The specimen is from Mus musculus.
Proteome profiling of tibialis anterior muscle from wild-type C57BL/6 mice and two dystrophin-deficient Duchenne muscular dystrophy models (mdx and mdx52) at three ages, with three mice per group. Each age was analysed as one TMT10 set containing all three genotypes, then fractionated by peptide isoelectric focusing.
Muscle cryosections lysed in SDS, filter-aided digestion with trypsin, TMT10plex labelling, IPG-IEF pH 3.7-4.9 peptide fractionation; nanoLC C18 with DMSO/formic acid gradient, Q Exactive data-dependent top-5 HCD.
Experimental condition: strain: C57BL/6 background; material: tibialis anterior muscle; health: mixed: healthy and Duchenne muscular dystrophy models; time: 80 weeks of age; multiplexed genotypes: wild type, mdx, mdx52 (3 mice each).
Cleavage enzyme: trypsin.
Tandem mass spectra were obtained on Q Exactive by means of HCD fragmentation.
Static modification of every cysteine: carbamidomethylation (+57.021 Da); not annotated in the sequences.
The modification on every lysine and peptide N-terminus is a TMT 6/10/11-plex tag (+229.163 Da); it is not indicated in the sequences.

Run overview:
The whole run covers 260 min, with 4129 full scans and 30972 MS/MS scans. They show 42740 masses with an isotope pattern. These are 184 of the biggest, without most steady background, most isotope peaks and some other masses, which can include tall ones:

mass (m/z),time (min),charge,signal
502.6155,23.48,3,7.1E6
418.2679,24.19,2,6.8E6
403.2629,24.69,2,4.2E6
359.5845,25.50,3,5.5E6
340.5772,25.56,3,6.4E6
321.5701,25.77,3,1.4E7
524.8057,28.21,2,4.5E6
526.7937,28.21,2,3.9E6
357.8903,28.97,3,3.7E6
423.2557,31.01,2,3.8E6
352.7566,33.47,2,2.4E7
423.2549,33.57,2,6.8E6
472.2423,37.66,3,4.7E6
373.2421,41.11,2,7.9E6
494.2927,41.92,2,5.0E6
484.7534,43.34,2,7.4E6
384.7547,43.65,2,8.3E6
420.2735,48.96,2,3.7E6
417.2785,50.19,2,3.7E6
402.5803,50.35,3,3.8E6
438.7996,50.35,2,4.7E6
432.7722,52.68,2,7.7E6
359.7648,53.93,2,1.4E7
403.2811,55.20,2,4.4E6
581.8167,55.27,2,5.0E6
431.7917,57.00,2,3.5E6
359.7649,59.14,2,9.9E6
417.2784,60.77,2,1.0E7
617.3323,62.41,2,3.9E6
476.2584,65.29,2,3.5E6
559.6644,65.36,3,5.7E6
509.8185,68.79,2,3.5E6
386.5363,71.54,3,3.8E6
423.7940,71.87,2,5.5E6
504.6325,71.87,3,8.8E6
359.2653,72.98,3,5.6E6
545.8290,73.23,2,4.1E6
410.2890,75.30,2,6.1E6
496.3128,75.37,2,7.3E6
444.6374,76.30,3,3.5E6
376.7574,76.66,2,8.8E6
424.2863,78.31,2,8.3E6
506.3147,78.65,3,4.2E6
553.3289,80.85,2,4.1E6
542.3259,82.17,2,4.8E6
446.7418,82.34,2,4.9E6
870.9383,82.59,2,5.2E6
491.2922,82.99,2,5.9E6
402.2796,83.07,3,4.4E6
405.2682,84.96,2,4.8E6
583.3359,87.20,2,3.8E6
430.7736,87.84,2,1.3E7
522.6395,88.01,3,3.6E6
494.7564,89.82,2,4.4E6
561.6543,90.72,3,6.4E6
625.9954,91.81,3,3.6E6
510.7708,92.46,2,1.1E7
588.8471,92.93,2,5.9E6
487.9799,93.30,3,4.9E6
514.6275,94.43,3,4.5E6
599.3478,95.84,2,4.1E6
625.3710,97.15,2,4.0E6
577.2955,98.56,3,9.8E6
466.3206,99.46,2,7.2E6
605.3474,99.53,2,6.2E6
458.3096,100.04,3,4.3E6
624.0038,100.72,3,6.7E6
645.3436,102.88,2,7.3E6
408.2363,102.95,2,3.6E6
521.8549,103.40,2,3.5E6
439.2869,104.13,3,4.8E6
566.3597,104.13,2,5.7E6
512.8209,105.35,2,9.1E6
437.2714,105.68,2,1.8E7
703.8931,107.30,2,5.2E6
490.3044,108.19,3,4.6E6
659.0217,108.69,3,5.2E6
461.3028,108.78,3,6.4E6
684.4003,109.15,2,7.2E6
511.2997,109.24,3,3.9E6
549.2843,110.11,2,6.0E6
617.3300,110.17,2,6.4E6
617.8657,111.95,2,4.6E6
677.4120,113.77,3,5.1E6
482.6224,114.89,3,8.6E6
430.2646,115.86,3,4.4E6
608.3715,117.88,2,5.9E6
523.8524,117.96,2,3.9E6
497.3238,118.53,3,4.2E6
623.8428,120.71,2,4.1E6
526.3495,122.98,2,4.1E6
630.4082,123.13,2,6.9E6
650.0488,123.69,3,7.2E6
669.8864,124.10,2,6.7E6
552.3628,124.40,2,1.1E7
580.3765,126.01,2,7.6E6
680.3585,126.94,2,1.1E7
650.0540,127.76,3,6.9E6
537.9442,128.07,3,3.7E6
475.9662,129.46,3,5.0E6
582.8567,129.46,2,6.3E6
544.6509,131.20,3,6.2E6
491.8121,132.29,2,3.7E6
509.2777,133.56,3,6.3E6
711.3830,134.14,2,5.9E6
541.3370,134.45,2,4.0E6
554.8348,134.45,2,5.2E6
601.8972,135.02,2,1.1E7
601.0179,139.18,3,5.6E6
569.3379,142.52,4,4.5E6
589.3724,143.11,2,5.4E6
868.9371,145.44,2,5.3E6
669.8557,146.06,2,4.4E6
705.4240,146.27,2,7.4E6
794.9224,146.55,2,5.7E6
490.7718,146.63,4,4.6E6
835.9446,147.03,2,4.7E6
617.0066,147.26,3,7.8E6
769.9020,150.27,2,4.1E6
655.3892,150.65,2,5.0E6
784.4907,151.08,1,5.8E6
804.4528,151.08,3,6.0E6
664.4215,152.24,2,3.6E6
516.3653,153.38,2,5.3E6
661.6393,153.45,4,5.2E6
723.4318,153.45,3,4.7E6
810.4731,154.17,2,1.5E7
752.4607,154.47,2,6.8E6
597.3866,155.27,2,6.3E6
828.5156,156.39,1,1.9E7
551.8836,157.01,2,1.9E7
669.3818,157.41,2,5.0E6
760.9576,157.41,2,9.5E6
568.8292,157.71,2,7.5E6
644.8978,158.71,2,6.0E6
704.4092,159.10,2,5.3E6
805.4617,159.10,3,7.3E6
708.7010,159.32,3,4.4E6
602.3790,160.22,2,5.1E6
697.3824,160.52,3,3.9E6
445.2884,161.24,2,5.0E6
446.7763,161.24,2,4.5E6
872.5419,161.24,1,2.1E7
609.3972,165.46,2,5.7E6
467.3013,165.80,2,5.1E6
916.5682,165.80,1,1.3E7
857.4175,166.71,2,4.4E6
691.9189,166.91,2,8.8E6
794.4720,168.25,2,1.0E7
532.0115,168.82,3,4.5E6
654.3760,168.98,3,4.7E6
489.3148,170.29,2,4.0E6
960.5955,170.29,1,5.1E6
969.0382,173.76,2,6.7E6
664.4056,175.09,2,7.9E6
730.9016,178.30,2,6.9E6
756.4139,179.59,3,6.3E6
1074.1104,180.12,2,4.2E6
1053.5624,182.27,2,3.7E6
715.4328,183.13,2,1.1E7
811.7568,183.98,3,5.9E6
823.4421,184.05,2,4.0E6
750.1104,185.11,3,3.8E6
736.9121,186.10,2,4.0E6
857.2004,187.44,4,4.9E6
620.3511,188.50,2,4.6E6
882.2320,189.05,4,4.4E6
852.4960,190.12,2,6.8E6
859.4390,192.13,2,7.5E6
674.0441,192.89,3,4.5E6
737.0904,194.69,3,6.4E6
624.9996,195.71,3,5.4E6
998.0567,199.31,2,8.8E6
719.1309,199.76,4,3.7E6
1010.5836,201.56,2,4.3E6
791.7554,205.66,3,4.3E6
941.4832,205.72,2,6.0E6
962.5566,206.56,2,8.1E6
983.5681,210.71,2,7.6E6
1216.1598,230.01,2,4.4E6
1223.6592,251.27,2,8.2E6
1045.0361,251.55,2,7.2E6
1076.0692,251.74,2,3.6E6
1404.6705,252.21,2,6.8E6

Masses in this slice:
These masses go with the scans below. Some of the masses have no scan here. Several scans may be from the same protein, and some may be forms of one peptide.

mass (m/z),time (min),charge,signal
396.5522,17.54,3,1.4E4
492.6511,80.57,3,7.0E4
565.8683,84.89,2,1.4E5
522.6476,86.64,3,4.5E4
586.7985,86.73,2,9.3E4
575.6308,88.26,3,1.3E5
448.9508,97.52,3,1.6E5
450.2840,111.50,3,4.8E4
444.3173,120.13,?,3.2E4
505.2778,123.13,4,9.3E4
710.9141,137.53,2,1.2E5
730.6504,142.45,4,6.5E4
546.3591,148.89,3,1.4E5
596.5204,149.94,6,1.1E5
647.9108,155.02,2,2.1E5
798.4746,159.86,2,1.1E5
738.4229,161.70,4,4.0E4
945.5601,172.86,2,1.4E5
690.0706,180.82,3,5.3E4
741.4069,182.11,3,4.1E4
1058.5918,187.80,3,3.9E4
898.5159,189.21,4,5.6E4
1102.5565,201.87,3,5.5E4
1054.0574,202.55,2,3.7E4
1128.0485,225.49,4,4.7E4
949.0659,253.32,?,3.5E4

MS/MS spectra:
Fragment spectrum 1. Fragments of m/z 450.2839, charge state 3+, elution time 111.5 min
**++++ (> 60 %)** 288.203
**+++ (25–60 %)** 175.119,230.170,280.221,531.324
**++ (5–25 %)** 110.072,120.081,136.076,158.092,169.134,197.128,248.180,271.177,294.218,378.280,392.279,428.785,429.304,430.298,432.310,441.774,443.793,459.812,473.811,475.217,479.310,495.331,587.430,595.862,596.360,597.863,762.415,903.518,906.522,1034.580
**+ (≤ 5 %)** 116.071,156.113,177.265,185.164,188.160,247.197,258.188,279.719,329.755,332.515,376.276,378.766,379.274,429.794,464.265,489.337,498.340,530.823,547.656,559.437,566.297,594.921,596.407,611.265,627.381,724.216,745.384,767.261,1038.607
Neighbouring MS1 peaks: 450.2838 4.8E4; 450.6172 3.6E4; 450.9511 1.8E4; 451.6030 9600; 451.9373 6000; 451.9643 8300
Peptide candidates: {"KPVYDLR": "99%"}
Protein: Titin (Ttn, A2ASS6)
Ions assigned: 136.076 = Imm-Y, 158.092 = y1-NH3, 169.134 = int. PV-CO, 175.119 = y1, 197.128 = int. PV, 230.170 = whole tag, 271.177 = y2-NH3, 288.203 = y2, 294.218 = b1(2+), 392.279 = b3(2+), 473.811 = b4(2+), 475.217 = int. PVYD, 531.324 = b5(2+), 559.437 = a1, 566.297 = y4, 587.430 = b1, 745.384 = y6-NH3, 762.415 = y6

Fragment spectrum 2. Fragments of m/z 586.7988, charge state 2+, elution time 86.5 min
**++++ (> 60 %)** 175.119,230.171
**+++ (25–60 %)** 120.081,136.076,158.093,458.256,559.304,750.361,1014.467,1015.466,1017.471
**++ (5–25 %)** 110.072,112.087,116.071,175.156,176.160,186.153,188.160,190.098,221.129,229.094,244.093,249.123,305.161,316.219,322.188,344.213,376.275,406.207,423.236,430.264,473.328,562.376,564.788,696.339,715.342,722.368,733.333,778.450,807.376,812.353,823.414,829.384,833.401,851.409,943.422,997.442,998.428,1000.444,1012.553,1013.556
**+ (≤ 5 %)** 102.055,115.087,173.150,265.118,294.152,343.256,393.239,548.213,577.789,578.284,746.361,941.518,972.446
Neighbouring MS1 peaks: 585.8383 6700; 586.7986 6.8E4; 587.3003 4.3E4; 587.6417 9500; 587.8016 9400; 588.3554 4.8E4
Peptide candidates: {"NNEYTFR": "99%"}
Protein: Titin (Ttn, A2ASS6)
Ions assigned: 102.055 = Imm-E, 112.087 = Imm-R-NH3, 120.081 = Imm-F, 136.076 = Imm-Y, 158.093 = y1-NH3, 175.119 = y1, 221.129 = int. TF-CO, 230.171 = whole tag, 244.093 = int. NE, 249.123 = int. TF, 265.118 = int. YT, 305.161 = y2-NH3, 316.219 = a1, 322.188 = y2, 344.213 = b1, 406.207 = y3-NH3, 423.236 = y3, 430.264 = a2, 458.256 = b2, 559.304 = a3, 577.789 = precursor-H2O(2+), 578.284 = precursor-NH3(2+), 715.342 = y5, 722.368 = a4, 733.333 = b4-NH3, 750.361 = b4, 812.353 = y6-NH3, 823.414 = a5, 829.384 = y6, 833.401 = b5-H2O, 851.409 = b5

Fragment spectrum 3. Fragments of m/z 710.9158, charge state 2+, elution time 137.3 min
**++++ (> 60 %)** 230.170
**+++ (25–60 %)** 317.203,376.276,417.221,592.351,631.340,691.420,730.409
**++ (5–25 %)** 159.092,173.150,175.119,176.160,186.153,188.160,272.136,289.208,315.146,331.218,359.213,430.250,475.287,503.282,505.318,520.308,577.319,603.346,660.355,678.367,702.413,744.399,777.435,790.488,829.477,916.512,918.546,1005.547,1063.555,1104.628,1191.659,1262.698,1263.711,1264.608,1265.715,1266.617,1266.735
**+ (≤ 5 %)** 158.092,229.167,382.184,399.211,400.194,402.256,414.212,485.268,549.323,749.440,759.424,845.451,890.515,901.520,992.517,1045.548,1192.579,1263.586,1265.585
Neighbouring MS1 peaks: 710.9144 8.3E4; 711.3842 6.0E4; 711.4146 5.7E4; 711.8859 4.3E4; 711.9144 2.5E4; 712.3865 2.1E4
Peptide candidates: {"SWQVVSEK": "99%"}
Protein: Titin (Ttn, A2ASS6)
Ions assigned: 159.092 = Imm-W, 230.170 = whole tag, 289.208 = a1, 315.146 = int. WQ, 317.203 = b1, 376.276 = y1, 414.212 = int. WQV, 475.287 = a2, 485.268 = b2-H2O, 503.282 = b2, 505.318 = y2, 592.351 = y3, 603.346 = a3, 631.340 = b3, 691.420 = y4, 702.413 = a4, 730.409 = b4, 790.488 = y5, 829.477 = b5, 901.520 = y6-NH3, 916.512 = b6, 918.546 = y6, 1045.548 = b7, 1104.628 = y7
Another precursor seems to contribute: EAFTVIDQNR, charge 2, m/z 711.38; its peaks: 175.119 = y1, 417.221 = y3, 430.250 = b2, 577.319 = b3, 678.367 = b4, 744.399 = y6, 777.435 = b5, 845.451 = y7, 890.515 = b6, 992.517 = y8, 1005.547 = b7, 1063.555 = y9

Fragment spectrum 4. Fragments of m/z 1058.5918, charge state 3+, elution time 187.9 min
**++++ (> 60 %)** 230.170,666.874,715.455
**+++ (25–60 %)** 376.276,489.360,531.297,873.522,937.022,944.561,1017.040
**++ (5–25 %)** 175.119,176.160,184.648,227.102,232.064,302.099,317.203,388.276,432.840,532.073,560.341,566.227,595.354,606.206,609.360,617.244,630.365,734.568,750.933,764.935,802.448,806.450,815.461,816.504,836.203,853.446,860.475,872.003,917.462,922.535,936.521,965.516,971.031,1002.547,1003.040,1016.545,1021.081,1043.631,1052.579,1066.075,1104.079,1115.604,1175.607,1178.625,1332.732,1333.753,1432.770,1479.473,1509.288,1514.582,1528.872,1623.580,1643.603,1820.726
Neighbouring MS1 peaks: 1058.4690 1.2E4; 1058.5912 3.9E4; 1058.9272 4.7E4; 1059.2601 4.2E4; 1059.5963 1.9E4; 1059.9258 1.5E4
Peptide candidates: {"SVDVTEKDPVTLECVVAGTPELK": "99%"}
Protein: Titin (Ttn, A2ASS6)
Ions assigned: 227.102 = int. PE, 230.170 = whole tag, 317.203 = b1, 376.276 = y1, 388.276 = a2, 489.360 = y2, 531.297 = b3, 609.360 = b7(2+), 630.365 = b4, 666.874 = b8(2+), 715.455 = y4, 764.935 = b10(2+), 806.450 = b11-H2O(2+), 815.461 = b11(2+), 816.504 = y5, 872.003 = b12(2+), 873.522 = y6, 936.521 = b13(2+), 937.022 = b13(2+) iso1, 944.561 = y7, 1016.545 = b14(2+), 1017.040 = b14(2+) iso1, 1043.631 = y8, 1052.579 = precursor-H2O(3+), 1066.075 = b15(2+), 1115.604 = b16(2+), 1332.732 = b8, 1333.753 = b8 iso1, 1528.872 = b10

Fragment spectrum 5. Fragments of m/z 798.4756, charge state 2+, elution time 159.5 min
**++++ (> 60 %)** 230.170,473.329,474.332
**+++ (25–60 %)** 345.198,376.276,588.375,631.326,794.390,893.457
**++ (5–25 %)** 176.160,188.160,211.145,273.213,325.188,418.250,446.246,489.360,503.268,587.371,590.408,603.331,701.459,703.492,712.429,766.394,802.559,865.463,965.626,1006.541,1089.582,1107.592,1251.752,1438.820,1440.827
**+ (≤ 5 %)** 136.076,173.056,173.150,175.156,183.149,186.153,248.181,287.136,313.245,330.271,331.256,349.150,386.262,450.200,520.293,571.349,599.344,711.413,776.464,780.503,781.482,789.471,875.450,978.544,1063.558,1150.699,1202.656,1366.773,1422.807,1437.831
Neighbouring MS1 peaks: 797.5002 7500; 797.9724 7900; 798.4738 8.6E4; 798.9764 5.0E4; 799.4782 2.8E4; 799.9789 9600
Peptide candidates: {"DTGQYVLTLK": "99%"}
Protein: Titin (Ttn, A2ASS6)
Ions assigned: 136.076 = Imm-Y, 230.170 = whole tag, 287.136 = int. TGQ, 345.198 = b1, 349.150 = int. GQY, 376.276 = y1, 418.250 = a2, 446.246 = b2, 450.200 = int. TGQY, 489.360 = y2, 503.268 = b3, 590.408 = y3, 603.331 = a4, 631.326 = b4, 703.492 = y4, 766.394 = a5, 789.471 = precursor-H2O(2+), 794.390 = b5, 802.559 = y5, 865.463 = a6, 875.450 = b6-H2O, 893.457 = b6, 965.626 = y6, 978.544 = a7, 1006.541 = b7, 1089.582 = b8-H2O, 1107.592 = b8, 1150.699 = y8, 1202.656 = b9-H2O, 1251.752 = y9

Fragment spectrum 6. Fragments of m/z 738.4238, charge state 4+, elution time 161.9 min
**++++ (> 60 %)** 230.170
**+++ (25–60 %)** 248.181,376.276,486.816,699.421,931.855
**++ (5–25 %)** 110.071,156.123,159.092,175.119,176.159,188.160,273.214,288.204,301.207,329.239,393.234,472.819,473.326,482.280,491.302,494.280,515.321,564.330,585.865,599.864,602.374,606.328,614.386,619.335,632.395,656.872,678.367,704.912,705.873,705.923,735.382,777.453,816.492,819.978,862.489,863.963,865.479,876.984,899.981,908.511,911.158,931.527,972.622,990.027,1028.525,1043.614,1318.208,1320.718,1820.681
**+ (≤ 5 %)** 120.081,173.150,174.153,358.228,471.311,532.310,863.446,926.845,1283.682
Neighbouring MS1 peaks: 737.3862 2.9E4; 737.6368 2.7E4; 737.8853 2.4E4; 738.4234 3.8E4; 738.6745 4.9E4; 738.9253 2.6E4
Peptide candidates: {"AGISGKPEPTIEWYKDDK": "99%"}
Protein: Titin (Ttn, A2ASS6)
Ions assigned: 159.092 = Imm-W, 230.170 = whole tag, 273.214 = a1, 301.207 = b1, 358.228 = b2, 376.276 = y1, 471.311 = b3, 486.816 = b6(2+), 491.302 = y2, 599.864 = b8(2+), 606.328 = y3, 656.872 = y6(2+), 819.978 = b12(2+), 876.984 = y10(2+), 972.622 = b6, 990.027 = y12(2+)

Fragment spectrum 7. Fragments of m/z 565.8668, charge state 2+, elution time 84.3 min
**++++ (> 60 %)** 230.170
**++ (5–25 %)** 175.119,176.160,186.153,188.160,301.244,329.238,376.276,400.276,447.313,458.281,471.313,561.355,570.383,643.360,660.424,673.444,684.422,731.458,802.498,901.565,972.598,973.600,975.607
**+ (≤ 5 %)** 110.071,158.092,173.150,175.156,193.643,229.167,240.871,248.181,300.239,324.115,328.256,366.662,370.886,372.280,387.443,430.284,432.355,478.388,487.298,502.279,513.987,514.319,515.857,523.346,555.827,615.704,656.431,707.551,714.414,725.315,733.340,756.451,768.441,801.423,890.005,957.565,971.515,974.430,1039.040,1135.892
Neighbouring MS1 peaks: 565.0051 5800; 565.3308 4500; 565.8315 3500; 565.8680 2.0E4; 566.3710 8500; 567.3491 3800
Peptide candidates: {"VAAVNAK": "99%"}
Protein: Titin (Ttn, A2ASS6)
Ions assigned: 230.170 = whole tag, 301.244 = a1, 329.238 = b1, 372.280 = a2, 376.276 = y1, 400.276 = b2, 430.284 = y2-NH3, 447.313 = y2, 471.313 = b3, 561.355 = y3, 570.383 = b4, 656.431 = a5, 660.424 = y4, 684.422 = b5, 731.458 = y5, 802.498 = y6

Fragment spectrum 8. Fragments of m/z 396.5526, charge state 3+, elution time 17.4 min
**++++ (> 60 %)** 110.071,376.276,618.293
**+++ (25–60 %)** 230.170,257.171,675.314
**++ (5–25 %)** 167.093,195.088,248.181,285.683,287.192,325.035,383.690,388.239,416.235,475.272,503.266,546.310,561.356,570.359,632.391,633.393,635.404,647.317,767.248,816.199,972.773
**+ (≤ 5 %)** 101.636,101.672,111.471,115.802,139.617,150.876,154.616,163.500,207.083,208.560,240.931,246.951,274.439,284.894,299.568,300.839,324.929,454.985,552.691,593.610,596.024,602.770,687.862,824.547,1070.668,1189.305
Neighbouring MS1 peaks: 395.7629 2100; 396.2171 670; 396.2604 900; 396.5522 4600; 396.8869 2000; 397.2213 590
Peptide candidates: {"GESDGHK": "99%"}
Protein: Titin (Ttn, A2ASS6)
Ions assigned: 110.071 = Imm-H, 167.093 = int. GH-CO, 195.088 = int. GH, 230.170 = whole tag, 257.171 = y2(2+), 285.683 = y3(2+), 287.192 = b1, 376.276 = y1, 388.239 = a2, 416.235 = b2, 475.272 = a3, 503.266 = b3, 570.359 = y3, 618.293 = b4, 647.317 = a5, 675.314 = b5

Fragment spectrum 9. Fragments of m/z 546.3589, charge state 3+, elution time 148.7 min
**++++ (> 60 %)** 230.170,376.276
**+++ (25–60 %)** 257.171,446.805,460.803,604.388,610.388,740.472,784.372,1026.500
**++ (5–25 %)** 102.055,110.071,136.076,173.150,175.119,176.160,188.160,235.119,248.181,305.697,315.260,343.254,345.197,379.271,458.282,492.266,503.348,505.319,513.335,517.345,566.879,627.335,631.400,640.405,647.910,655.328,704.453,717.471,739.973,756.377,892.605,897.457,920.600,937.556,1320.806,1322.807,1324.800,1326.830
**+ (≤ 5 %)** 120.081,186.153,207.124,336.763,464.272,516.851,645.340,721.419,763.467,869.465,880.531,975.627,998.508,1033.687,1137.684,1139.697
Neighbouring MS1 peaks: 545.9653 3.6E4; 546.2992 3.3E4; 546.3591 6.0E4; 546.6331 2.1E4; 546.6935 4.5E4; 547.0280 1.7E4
Peptide candidates: {"IKGYIVEK": "99%"}
Protein: Titin (Ttn, A2ASS6)
Ions assigned: 102.055 = Imm-E, 136.076 = Imm-Y, 230.170 = whole tag, 315.260 = a1, 343.254 = b1, 376.276 = y1, 379.271 = b3(2+), 460.803 = b4(2+), 505.319 = y2, 517.345 = b5(2+), 566.879 = b6(2+), 604.388 = y3, 631.400 = b7(2+), 647.910 = y7(2+), 717.471 = y4, 880.531 = y5, 892.605 = a4, 920.600 = b4, 937.556 = y6, 1033.687 = b5

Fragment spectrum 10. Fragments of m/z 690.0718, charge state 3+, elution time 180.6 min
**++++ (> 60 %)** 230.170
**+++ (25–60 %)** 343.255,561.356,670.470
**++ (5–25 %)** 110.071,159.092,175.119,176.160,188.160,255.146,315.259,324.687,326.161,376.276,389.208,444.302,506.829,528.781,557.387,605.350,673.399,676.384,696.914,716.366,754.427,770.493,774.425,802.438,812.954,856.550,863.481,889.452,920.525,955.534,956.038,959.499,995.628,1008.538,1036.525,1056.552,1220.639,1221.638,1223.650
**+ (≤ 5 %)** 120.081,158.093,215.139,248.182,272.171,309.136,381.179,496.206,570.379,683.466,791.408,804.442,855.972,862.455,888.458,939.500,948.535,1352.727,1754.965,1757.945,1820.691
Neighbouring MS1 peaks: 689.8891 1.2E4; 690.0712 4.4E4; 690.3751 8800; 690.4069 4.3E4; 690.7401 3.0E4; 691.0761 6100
Peptide candidates: {"ITLLWRPPADDGGAK": "99%"}
Protein: Titin (Ttn, A2ASS6)
Ions assigned: 159.092 = Imm-W, 215.139 = int. TL, 230.170 = whole tag, 315.259 = a1, 343.255 = b1, 376.276 = y1, 381.179 = int. PPAD, 444.302 = b2, 496.206 = int. PPADD, 506.829 = b6(2+), 528.781 = y9(2+), 557.387 = b3, 561.356 = y4, 670.470 = b4, 676.384 = y5, 696.914 = b10(2+), 754.427 = b11(2+), 774.425 = b12-NH3(2+), 791.408 = y6, 802.438 = b13-H2O(2+), 804.442 = y13-NH3(2+), 812.954 = y13(2+), 856.550 = b5, 862.455 = y7, 863.481 = y14(2+), 959.499 = y8, 995.628 = b6-NH3, 1056.552 = y9
Another precursor seems to contribute: LFDQAFGVPR, charge 2, m/z 689.89; its peaks: 175.119 = y1, 272.171 = y2, 605.350 = b3, 889.452 = y8, 1008.538 = b7, 1036.525 = y9

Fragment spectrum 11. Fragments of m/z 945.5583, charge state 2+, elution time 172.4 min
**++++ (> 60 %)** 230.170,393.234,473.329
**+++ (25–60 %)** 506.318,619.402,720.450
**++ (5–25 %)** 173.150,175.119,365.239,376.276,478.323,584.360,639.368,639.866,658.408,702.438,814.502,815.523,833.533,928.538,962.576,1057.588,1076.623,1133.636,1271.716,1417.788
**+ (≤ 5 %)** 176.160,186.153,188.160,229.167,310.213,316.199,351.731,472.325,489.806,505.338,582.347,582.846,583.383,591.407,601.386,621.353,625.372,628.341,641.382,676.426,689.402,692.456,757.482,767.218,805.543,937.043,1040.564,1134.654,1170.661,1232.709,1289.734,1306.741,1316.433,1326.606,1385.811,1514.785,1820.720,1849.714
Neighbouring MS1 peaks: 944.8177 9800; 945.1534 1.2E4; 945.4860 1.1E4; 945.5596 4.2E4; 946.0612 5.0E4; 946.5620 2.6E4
Peptide candidates: {"YILTIENGVGQPK": "99%"}
Protein: Titin (Ttn, A2ASS6)
Ions assigned: 230.170 = whole tag, 365.239 = a1, 376.276 = y1, 393.234 = b1, 473.329 = y2, 478.323 = a2, 506.318 = b2, 583.383 = y3-H2O, 584.360 = y3-NH3, 591.407 = a3, 601.386 = y3, 619.402 = b3, 641.382 = y4-NH3, 658.408 = y4, 692.456 = a4, 702.438 = b4-H2O, 720.450 = b4, 757.482 = y5, 805.543 = a5, 814.502 = y6, 815.523 = b5-H2O, 833.533 = b5, 928.538 = y7, 937.043 = precursor-NH3(2+), 962.576 = b6, 1040.564 = y8-NH3, 1057.588 = y8, 1076.623 = b7, 1133.636 = b8, 1134.654 = b8 iso1, 1170.661 = y9, 1232.709 = b9, 1271.716 = y10, 1289.734 = b10, 1417.788 = b11

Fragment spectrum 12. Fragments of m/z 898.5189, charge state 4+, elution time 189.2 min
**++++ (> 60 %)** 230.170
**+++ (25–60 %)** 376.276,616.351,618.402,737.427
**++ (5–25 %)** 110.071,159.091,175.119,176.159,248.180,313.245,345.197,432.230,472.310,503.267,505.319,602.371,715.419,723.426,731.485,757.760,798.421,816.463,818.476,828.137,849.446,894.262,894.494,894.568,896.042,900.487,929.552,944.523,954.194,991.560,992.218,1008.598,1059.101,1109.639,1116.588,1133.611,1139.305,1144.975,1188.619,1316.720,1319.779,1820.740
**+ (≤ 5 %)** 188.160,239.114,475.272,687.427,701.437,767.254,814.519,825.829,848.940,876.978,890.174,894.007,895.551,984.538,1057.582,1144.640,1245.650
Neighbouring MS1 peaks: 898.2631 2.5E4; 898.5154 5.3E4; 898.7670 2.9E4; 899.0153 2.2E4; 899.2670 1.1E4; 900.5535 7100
Peptide candidates: {"DSALVTWNKPNDGGKPITNYILEK at M+1": "90%"}
Protein: Titin (Ttn, A2ASS6)
Ions assigned: 159.091 = Imm-W, 230.170 = whole tag, 345.197 = b1, 376.276 = y1, 432.230 = b2, 472.310 = int. NK, 475.272 = a3, 503.267 = b3, 505.319 = y2, 616.351 = b4, 618.402 = y3, 687.427 = a5, 715.419 = b5, 731.485 = y4, 737.427 = b9(2+), 757.760 = b15(3+), 798.421 = int. PNDGGK, 816.463 = b6, 894.007 = precursor-NH3(4+), 894.262 = precursor-NH3(4+) iso1, 896.042 = y12(2+), 900.487 = b12(2+), 984.538 = b7-H2O, 991.560 = b21(3+), 1008.598 = y6, 1059.101 = y15(2+), 1109.639 = y7, 1116.588 = b8, 1319.779 = y9

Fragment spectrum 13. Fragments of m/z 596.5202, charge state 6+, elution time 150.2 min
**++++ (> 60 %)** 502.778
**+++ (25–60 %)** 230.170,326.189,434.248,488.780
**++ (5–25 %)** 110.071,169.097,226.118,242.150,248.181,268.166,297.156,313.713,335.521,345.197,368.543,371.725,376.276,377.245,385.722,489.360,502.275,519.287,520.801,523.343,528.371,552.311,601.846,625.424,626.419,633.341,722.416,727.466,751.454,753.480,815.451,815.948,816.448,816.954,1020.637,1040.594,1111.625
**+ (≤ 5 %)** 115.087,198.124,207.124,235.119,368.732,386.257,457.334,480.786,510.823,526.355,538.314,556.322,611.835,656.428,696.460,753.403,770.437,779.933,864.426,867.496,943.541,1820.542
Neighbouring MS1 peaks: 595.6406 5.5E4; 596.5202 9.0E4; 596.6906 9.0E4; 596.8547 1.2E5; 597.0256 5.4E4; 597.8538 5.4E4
Peptide candidates: {"RPASEPHVVPQAVKPAVIQAPSETHIK": "99%"}
Protein: Titin (Ttn, A2ASS6)
Ions assigned: 110.071 = Imm-H, 169.097 = int. PA, 198.124 = int. PQ-CO, 207.124 = int. PH-CO, 226.118 = int. PQ, 230.170 = whole tag, 235.119 = int. PH, 242.150 = int. IQ, 268.166 = int. PAV, 297.156 = int. PQA, 313.713 = y3(2+), 335.521 = b7(3+), 368.543 = b8(3+), 376.276 = y1, 385.722 = b5(2+), 434.248 = b6(2+), 457.334 = int. VK, 489.360 = y2, 502.778 = b7(2+), 520.801 = y7(2+), 526.355 = int. KPA, 528.371 = int. AVK, 552.311 = b8(2+), 556.322 = y8(2+), 601.846 = b9(2+), 611.835 = y9-NH3(2+), 625.424 = int. AVKP, 626.419 = y3, 656.428 = int. QAVK, 727.466 = y4, 753.403 = b5-NH3, 753.480 = int. PQAVK, 770.437 = b5, 867.496 = b6, 943.541 = y6, 1040.594 = y7, 1111.625 = y8

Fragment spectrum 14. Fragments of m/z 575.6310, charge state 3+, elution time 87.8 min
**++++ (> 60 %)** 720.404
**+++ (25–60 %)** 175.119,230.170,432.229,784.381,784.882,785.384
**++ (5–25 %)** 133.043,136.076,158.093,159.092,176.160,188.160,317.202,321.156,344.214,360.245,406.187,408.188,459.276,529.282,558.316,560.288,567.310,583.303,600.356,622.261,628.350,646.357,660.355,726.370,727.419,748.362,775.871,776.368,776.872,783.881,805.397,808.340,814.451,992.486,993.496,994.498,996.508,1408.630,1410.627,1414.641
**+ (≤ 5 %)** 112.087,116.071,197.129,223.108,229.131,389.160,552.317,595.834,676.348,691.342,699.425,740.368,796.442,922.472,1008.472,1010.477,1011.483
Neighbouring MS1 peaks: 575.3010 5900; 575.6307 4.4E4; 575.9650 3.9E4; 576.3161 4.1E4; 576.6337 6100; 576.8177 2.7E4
Peptide candidates: {"NTDKWSECAR": "99%"}
Protein: Titin (Ttn, A2ASS6)
Ions assigned: 112.087 = Imm-R-NH3, 133.043 = Imm-C(cam), 158.093 = y1-NH3, 159.092 = Imm-W, 175.119 = y1, 229.131 = y2-NH3, 230.170 = whole tag, 344.214 = b1, 389.160 = y3-NH3, 406.187 = y3, 459.276 = b4(2+), 552.317 = b5(2+), 560.288 = b3, 583.303 = y7(2+), 595.834 = b6(2+), 622.261 = y5, 660.355 = b7(2+), 691.342 = y9(2+), 740.368 = b8(2+), 808.340 = y6
Another precursor seems to contribute: SDPVVSYR, charge 2, m/z 576.32; its peaks: 432.229 = b2, 529.282 = b3, 628.350 = b4, 720.404 = y6, 727.419 = b5, 814.451 = b6

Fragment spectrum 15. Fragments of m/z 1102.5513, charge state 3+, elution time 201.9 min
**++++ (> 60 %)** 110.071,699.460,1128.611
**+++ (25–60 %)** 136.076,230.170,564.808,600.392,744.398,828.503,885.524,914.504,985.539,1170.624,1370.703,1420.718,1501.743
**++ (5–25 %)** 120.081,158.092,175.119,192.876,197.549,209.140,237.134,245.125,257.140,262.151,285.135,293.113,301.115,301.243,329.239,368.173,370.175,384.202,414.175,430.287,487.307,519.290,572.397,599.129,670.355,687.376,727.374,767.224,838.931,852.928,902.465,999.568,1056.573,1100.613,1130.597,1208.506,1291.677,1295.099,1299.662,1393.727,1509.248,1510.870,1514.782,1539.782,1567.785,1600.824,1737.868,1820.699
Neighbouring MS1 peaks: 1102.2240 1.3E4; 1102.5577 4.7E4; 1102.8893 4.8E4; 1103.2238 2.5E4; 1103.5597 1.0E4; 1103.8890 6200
Peptide candidates: {"VTGLVEGNEYEFHVMAENAAGIGPASGISR at M+1": "90%"}
Protein: Titin (Ttn, A2ASS6)
Ions assigned: 110.071 = Imm-H, 120.081 = Imm-F, 136.076 = Imm-Y, 158.092 = y1-NH3, 175.119 = y1, 209.140 = int. HV-CO, 230.170 = whole tag, 237.134 = int. HV, 245.125 = y2-NH3, 257.140 = int. FH-CO, 262.151 = y2, 285.135 = int. FH, 293.113 = int. EY, 301.115 = int. EGN, 301.243 = a1, 329.239 = b1, 368.173 = int. HVM, 384.202 = int. FHV, 414.175 = int. EFH, 430.287 = b2, 487.307 = b3, 519.290 = y5, 572.397 = a4, 600.392 = b4, 670.355 = y7-NH3, 687.376 = y7, 699.460 = b5, 727.374 = y8-NH3, 744.398 = y8, 828.503 = b6, 852.928 = b13(2+), 885.524 = b7, 902.465 = b14(2+), 914.504 = y10, 985.539 = y11, 999.568 = b8, 1056.573 = y12, 1100.613 = a9, 1128.611 = b9, 1170.624 = y13, 1291.677 = b10, 1295.099 = y25-NH3(2+), 1299.662 = y14, 1370.703 = y15, 1420.718 = b11, 1501.743 = y16, 1539.782 = a12, 1567.785 = b12, 1600.824 = y17, 1737.868 = y18

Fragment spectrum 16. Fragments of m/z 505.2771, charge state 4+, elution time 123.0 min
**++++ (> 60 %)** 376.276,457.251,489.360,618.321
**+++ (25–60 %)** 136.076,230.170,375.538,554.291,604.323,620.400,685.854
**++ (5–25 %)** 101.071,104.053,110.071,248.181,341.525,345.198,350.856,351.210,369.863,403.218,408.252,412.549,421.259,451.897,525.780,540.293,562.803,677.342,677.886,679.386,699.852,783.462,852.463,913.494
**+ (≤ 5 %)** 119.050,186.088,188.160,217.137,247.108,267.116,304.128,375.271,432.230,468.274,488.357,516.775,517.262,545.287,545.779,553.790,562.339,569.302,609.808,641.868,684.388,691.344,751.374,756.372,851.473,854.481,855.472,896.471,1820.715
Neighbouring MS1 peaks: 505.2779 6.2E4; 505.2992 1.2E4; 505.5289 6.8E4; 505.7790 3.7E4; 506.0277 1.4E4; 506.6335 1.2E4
Peptide candidates: {"DSLRPDHGQYMIK": "99%"}
Protein: Titin (Ttn, A2ASS6)
Ions assigned: 101.071 = Imm-Q, 104.053 = Imm-M, 110.071 = Imm-H, 136.076 = Imm-Y, 186.088 = int. GQ, 230.170 = whole tag, 345.198 = b1, 350.856 = b7(3+), 351.210 = b4(2+), 369.863 = b8(3+), 376.276 = y1, 412.549 = b9(3+), 432.230 = b2, 457.251 = b6(2+), 489.360 = y2, 516.775 = b7-H2O(2+), 517.262 = b7-NH3(2+), 525.780 = b7(2+), 545.287 = b8-H2O(2+), 545.779 = b8-NH3(2+), 554.291 = b8(2+), 609.808 = b9-NH3(2+), 618.321 = b9(2+), 620.400 = y3, 684.388 = b4-NH3, 691.344 = b10-NH3(2+), 699.852 = b10(2+), 756.372 = b11-H2O(2+), 783.462 = y4, 896.471 = b6-NH3, 913.494 = b6

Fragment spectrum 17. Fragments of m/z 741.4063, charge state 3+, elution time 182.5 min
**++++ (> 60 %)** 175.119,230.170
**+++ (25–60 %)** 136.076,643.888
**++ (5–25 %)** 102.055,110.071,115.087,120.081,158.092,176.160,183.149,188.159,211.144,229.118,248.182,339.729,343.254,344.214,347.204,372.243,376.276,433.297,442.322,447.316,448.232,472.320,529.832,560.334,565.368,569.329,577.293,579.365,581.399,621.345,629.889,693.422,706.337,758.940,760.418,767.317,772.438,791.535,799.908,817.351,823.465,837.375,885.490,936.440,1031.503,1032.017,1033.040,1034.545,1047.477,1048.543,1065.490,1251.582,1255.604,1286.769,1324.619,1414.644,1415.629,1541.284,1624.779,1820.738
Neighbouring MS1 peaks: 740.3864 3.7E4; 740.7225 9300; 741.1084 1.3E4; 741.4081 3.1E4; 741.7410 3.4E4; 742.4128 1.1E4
Peptide candidates: {"LVRPLYSVEVMETETAR": "99%"}
Protein: Titin (Ttn, A2ASS6)
Ions assigned: 102.055 = Imm-E, 136.076 = Imm-Y, 158.092 = y1-NH3, 175.119 = y1, 183.149 = int. PL-CO, 211.144 = int. PL, 229.118 = int. VE, 230.170 = whole tag, 339.729 = b4-NH3(2+), 343.254 = b1, 347.204 = y3, 442.322 = b2, 529.832 = b7(2+), 577.293 = y5, 579.365 = b8(2+), 581.399 = b3-NH3, 643.888 = b9(2+), 693.422 = b10(2+), 706.337 = y6, 758.940 = b11(2+), 791.535 = b5-NH3, 823.465 = b12(2+), 837.375 = y7, 936.440 = y8, 1047.477 = y9-H2O, 1065.490 = y9, 1251.582 = y11, 1286.769 = b9, 1414.644 = y12, 1415.629 = y12 iso1, 1624.779 = y14

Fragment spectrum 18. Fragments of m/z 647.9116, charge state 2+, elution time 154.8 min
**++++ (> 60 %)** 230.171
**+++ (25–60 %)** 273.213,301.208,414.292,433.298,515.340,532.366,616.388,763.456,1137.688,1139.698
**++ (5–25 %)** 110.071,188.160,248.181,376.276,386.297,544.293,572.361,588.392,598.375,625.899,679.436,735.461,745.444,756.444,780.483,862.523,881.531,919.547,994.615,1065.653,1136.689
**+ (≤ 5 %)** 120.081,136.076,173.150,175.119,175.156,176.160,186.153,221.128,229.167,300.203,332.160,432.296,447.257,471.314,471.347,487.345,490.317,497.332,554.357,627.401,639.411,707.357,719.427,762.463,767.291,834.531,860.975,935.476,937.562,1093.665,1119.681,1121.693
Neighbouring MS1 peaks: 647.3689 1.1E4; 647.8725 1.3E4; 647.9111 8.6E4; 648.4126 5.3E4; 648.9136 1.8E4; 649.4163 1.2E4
Peptide candidates: {"ALTTFVGK": "99%"}
Protein: Titin (Ttn, A2ASS6)
Ions assigned: 120.081 = Imm-F, 230.171 = whole tag, 273.213 = a1, 301.208 = b1, 376.276 = y1, 386.297 = a2, 414.292 = b2, 433.298 = y2, 487.345 = a3, 497.332 = b3-H2O, 515.340 = b3, 532.366 = y3, 588.392 = a4, 598.375 = b4-H2O, 616.388 = b4, 679.436 = y4, 735.461 = a5, 745.444 = b5-H2O, 763.456 = b5, 780.483 = y5, 834.531 = a6, 862.523 = b6, 881.531 = y6, 919.547 = b7, 994.615 = y7

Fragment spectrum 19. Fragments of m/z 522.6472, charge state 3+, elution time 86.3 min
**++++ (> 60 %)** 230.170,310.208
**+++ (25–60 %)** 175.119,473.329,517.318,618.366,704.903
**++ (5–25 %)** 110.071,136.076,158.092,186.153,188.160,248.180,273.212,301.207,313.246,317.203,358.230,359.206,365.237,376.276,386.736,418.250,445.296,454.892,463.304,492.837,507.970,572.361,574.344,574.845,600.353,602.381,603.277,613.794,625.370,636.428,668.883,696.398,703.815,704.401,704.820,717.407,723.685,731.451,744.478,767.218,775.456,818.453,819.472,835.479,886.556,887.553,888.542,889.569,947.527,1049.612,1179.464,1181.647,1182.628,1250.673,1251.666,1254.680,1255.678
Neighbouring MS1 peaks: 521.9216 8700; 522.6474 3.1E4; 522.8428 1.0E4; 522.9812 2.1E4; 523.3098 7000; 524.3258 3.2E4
Peptide candidates: {"STVTITDSKR": "99%"}
Protein: Titin (Ttn, A2ASS6)
Ions assigned: 158.092 = y1-NH3, 175.119 = y1, 230.170 = whole tag, 310.208 = y3(2+), 317.203 = b1, 359.206 = y4-NH3(2+), 418.250 = b2, 445.296 = int. SK, 517.318 = b3, 574.845 = y8(2+), 600.353 = b4-H2O, 602.381 = y3-NH3, 618.366 = b4, 625.370 = y9(2+), 717.407 = y4-NH3, 731.451 = b5, 818.453 = y5-NH3, 835.479 = y5, 947.527 = b7, 1049.612 = y7

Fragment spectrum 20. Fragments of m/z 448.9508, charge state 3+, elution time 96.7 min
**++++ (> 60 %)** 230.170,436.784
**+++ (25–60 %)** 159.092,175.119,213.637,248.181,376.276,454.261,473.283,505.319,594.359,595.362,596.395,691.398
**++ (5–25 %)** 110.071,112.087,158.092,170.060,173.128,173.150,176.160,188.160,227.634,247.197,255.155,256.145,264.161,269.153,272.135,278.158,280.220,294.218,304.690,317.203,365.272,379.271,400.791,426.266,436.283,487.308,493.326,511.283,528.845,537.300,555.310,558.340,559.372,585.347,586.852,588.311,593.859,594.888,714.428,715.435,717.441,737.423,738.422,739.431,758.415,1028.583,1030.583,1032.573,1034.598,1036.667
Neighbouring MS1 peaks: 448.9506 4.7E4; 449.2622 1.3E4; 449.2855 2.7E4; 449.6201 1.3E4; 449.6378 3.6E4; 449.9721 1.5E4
Peptide candidates: {"KGIDLANR": "99%"}
Protein: Titin (Ttn, A2ASS6)
Ions assigned: 112.087 = Imm-R-NH3, 158.092 = y1-NH3, 175.119 = y1, 230.170 = whole tag, 272.135 = y2-NH3, 294.218 = b1(2+), 379.271 = b3(2+), 436.784 = b4(2+), 473.283 = y4, 493.326 = b5(2+), 528.845 = b6(2+), 588.311 = y5, 758.415 = y7

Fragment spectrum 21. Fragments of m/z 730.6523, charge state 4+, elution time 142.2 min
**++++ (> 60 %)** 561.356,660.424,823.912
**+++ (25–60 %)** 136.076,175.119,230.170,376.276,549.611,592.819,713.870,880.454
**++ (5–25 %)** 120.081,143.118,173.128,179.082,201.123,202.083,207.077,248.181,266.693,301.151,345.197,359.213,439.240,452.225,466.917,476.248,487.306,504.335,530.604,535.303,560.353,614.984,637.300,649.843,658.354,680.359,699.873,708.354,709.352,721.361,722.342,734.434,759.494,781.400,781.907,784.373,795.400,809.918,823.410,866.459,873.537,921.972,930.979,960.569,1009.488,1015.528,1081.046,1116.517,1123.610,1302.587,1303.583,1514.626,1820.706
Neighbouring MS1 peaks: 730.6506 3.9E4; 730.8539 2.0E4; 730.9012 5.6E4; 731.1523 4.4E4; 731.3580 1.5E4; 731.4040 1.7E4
Peptide candidates: {"ETHKDDGGQYGITVSNVVGQK": "99%"}
Protein: Titin (Ttn, A2ASS6)
Ions assigned: 136.076 = Imm-Y, 173.128 = int. TV-CO, 201.123 = int. TV, 202.083 = int. SN, 230.170 = whole tag, 301.151 = int. VSN, 359.213 = b1, 376.276 = y1, 476.248 = b9(3+), 487.306 = y2-NH3, 504.335 = y2, 530.604 = b10(3+), 535.303 = b5(2+), 549.611 = b11(3+), 561.356 = y3, 592.819 = b6(2+), 649.843 = b8(2+), 660.424 = y4, 713.870 = b9(2+), 759.494 = y5, 795.400 = b10(2+), 823.912 = b11(2+), 873.537 = y6, 880.454 = b12(2+), 921.972 = b13-H2O(2+), 930.979 = b13(2+), 960.569 = y7, 1081.046 = b16(2+)

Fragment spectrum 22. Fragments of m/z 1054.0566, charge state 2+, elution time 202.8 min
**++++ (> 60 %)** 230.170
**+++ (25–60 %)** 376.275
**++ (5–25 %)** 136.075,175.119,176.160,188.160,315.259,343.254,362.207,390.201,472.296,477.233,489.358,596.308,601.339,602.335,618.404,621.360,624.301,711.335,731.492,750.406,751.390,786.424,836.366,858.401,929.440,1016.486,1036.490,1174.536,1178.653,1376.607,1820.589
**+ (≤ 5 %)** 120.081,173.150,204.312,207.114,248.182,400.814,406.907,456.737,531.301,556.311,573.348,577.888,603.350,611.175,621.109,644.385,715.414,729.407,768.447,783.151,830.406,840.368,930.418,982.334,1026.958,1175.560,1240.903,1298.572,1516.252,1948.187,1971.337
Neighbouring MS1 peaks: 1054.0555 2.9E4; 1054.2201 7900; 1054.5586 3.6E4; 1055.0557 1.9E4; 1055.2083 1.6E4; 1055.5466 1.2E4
Peptide candidates: {"CSFSFASGTAMLELK": "99%"}
Protein: Titin (Ttn, A2ASS6)
Ions assigned: 120.081 = Imm-F, 230.170 = whole tag, 362.207 = a1, 376.275 = y1, 390.201 = b1, 477.233 = b2, 489.358 = y2, 596.308 = a3, 618.404 = y3, 624.301 = b3, 711.335 = b4, 731.492 = y4, 830.406 = a5, 858.401 = b5, 929.440 = b6, 1016.486 = b7, 1174.536 = b9, 1178.653 = y9, 1376.607 = b11

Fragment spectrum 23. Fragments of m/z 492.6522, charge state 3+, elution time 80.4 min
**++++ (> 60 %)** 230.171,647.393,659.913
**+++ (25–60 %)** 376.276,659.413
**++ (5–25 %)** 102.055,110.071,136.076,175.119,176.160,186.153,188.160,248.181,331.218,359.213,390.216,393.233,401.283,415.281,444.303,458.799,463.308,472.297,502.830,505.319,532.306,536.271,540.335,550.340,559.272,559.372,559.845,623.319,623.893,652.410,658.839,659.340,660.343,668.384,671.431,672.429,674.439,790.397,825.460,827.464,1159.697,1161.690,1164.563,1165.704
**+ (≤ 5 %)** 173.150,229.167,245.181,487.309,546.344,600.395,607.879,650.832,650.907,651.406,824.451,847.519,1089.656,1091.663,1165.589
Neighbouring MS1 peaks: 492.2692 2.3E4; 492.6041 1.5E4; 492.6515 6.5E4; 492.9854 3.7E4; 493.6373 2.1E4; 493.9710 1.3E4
Peptide candidates: {"EIKPSSK": "98%"}
Protein: Titin (Ttn, A2ASS6) (or a close relative)
Ions assigned: 102.055 = Imm-E, 230.171 = whole tag, 331.218 = a1, 359.213 = b1, 376.276 = y1, 415.281 = b3(2+), 444.303 = a2, 463.308 = y2, 472.297 = b2, 502.830 = y5(2+), 550.340 = y3, 559.372 = y6(2+), 647.393 = y4

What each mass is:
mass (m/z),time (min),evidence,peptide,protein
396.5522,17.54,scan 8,GESDGHK,Ttn
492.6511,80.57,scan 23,EIKPSSK,Ttn (or a close relative)
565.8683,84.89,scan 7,VAAVNAK,Ttn
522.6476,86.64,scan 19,STVTITDSKR,Ttn
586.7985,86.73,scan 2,NNEYTFR,Ttn
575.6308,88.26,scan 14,NTDKWSECAR,Ttn
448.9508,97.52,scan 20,KGIDLANR,Ttn
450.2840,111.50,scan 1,KPVYDLR,Ttn
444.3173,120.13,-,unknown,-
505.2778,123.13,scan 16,DSLRPDHGQYMIK,Ttn
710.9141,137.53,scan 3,SWQVVSEK,Ttn
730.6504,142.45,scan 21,ETHKDDGGQYGITVSNVVGQK,Ttn
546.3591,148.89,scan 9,IKGYIVEK,Ttn
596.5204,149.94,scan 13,RPASEPHVVPQAVKPAVIQAPSETHIK,Ttn
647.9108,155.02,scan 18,ALTTFVGK,Ttn
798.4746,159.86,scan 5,DTGQYVLTLK,Ttn
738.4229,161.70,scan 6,AGISGKPEPTIEWYKDDK,Ttn
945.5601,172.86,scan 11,YILTIENGVGQPK,Ttn
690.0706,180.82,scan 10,ITLLWRPPADDGGAK,Ttn
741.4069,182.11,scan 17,LVRPLYSVEVMETETAR,Ttn
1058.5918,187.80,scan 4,SVDVTEKDPVTLECVVAGTPELK,Ttn
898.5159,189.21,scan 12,DSALVTWNKPNDGGKPITNYILEK at M+1,Ttn
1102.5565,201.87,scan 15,VTGLVEGNEYEFHVMAENAAGIGPASGISR at M+1,Ttn
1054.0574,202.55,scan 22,CSFSFASGTAMLELK,Ttn
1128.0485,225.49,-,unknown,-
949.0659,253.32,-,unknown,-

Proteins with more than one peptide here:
- Scans 1, 2, 3, 4, 5, 6, 7, 8, 9, 10, 11, 12, 13, 14, 15, 16, 17, 18, 19, 20, 21, 22 and 23: 23 peptides of Titin (Ttn, A2ASS6). These scans cover residues 753-779, 2577-2583, 2673-2679, 4447-4454, 6037-6059, 9280-9294, 13898-13914, 15408-15415, 15535-15544, 16559-16571, 18815-18838, 24962-24971, 25080-25100, 27645-27654, 27824-27830, 28683-28700, 28772-28786, 29131-29143, 30003-30032, 30283-30290, 30996-31002, 31206-31212 and 31272-31279 of its 35213 residues. 1 of the peptides could also come from a close relative.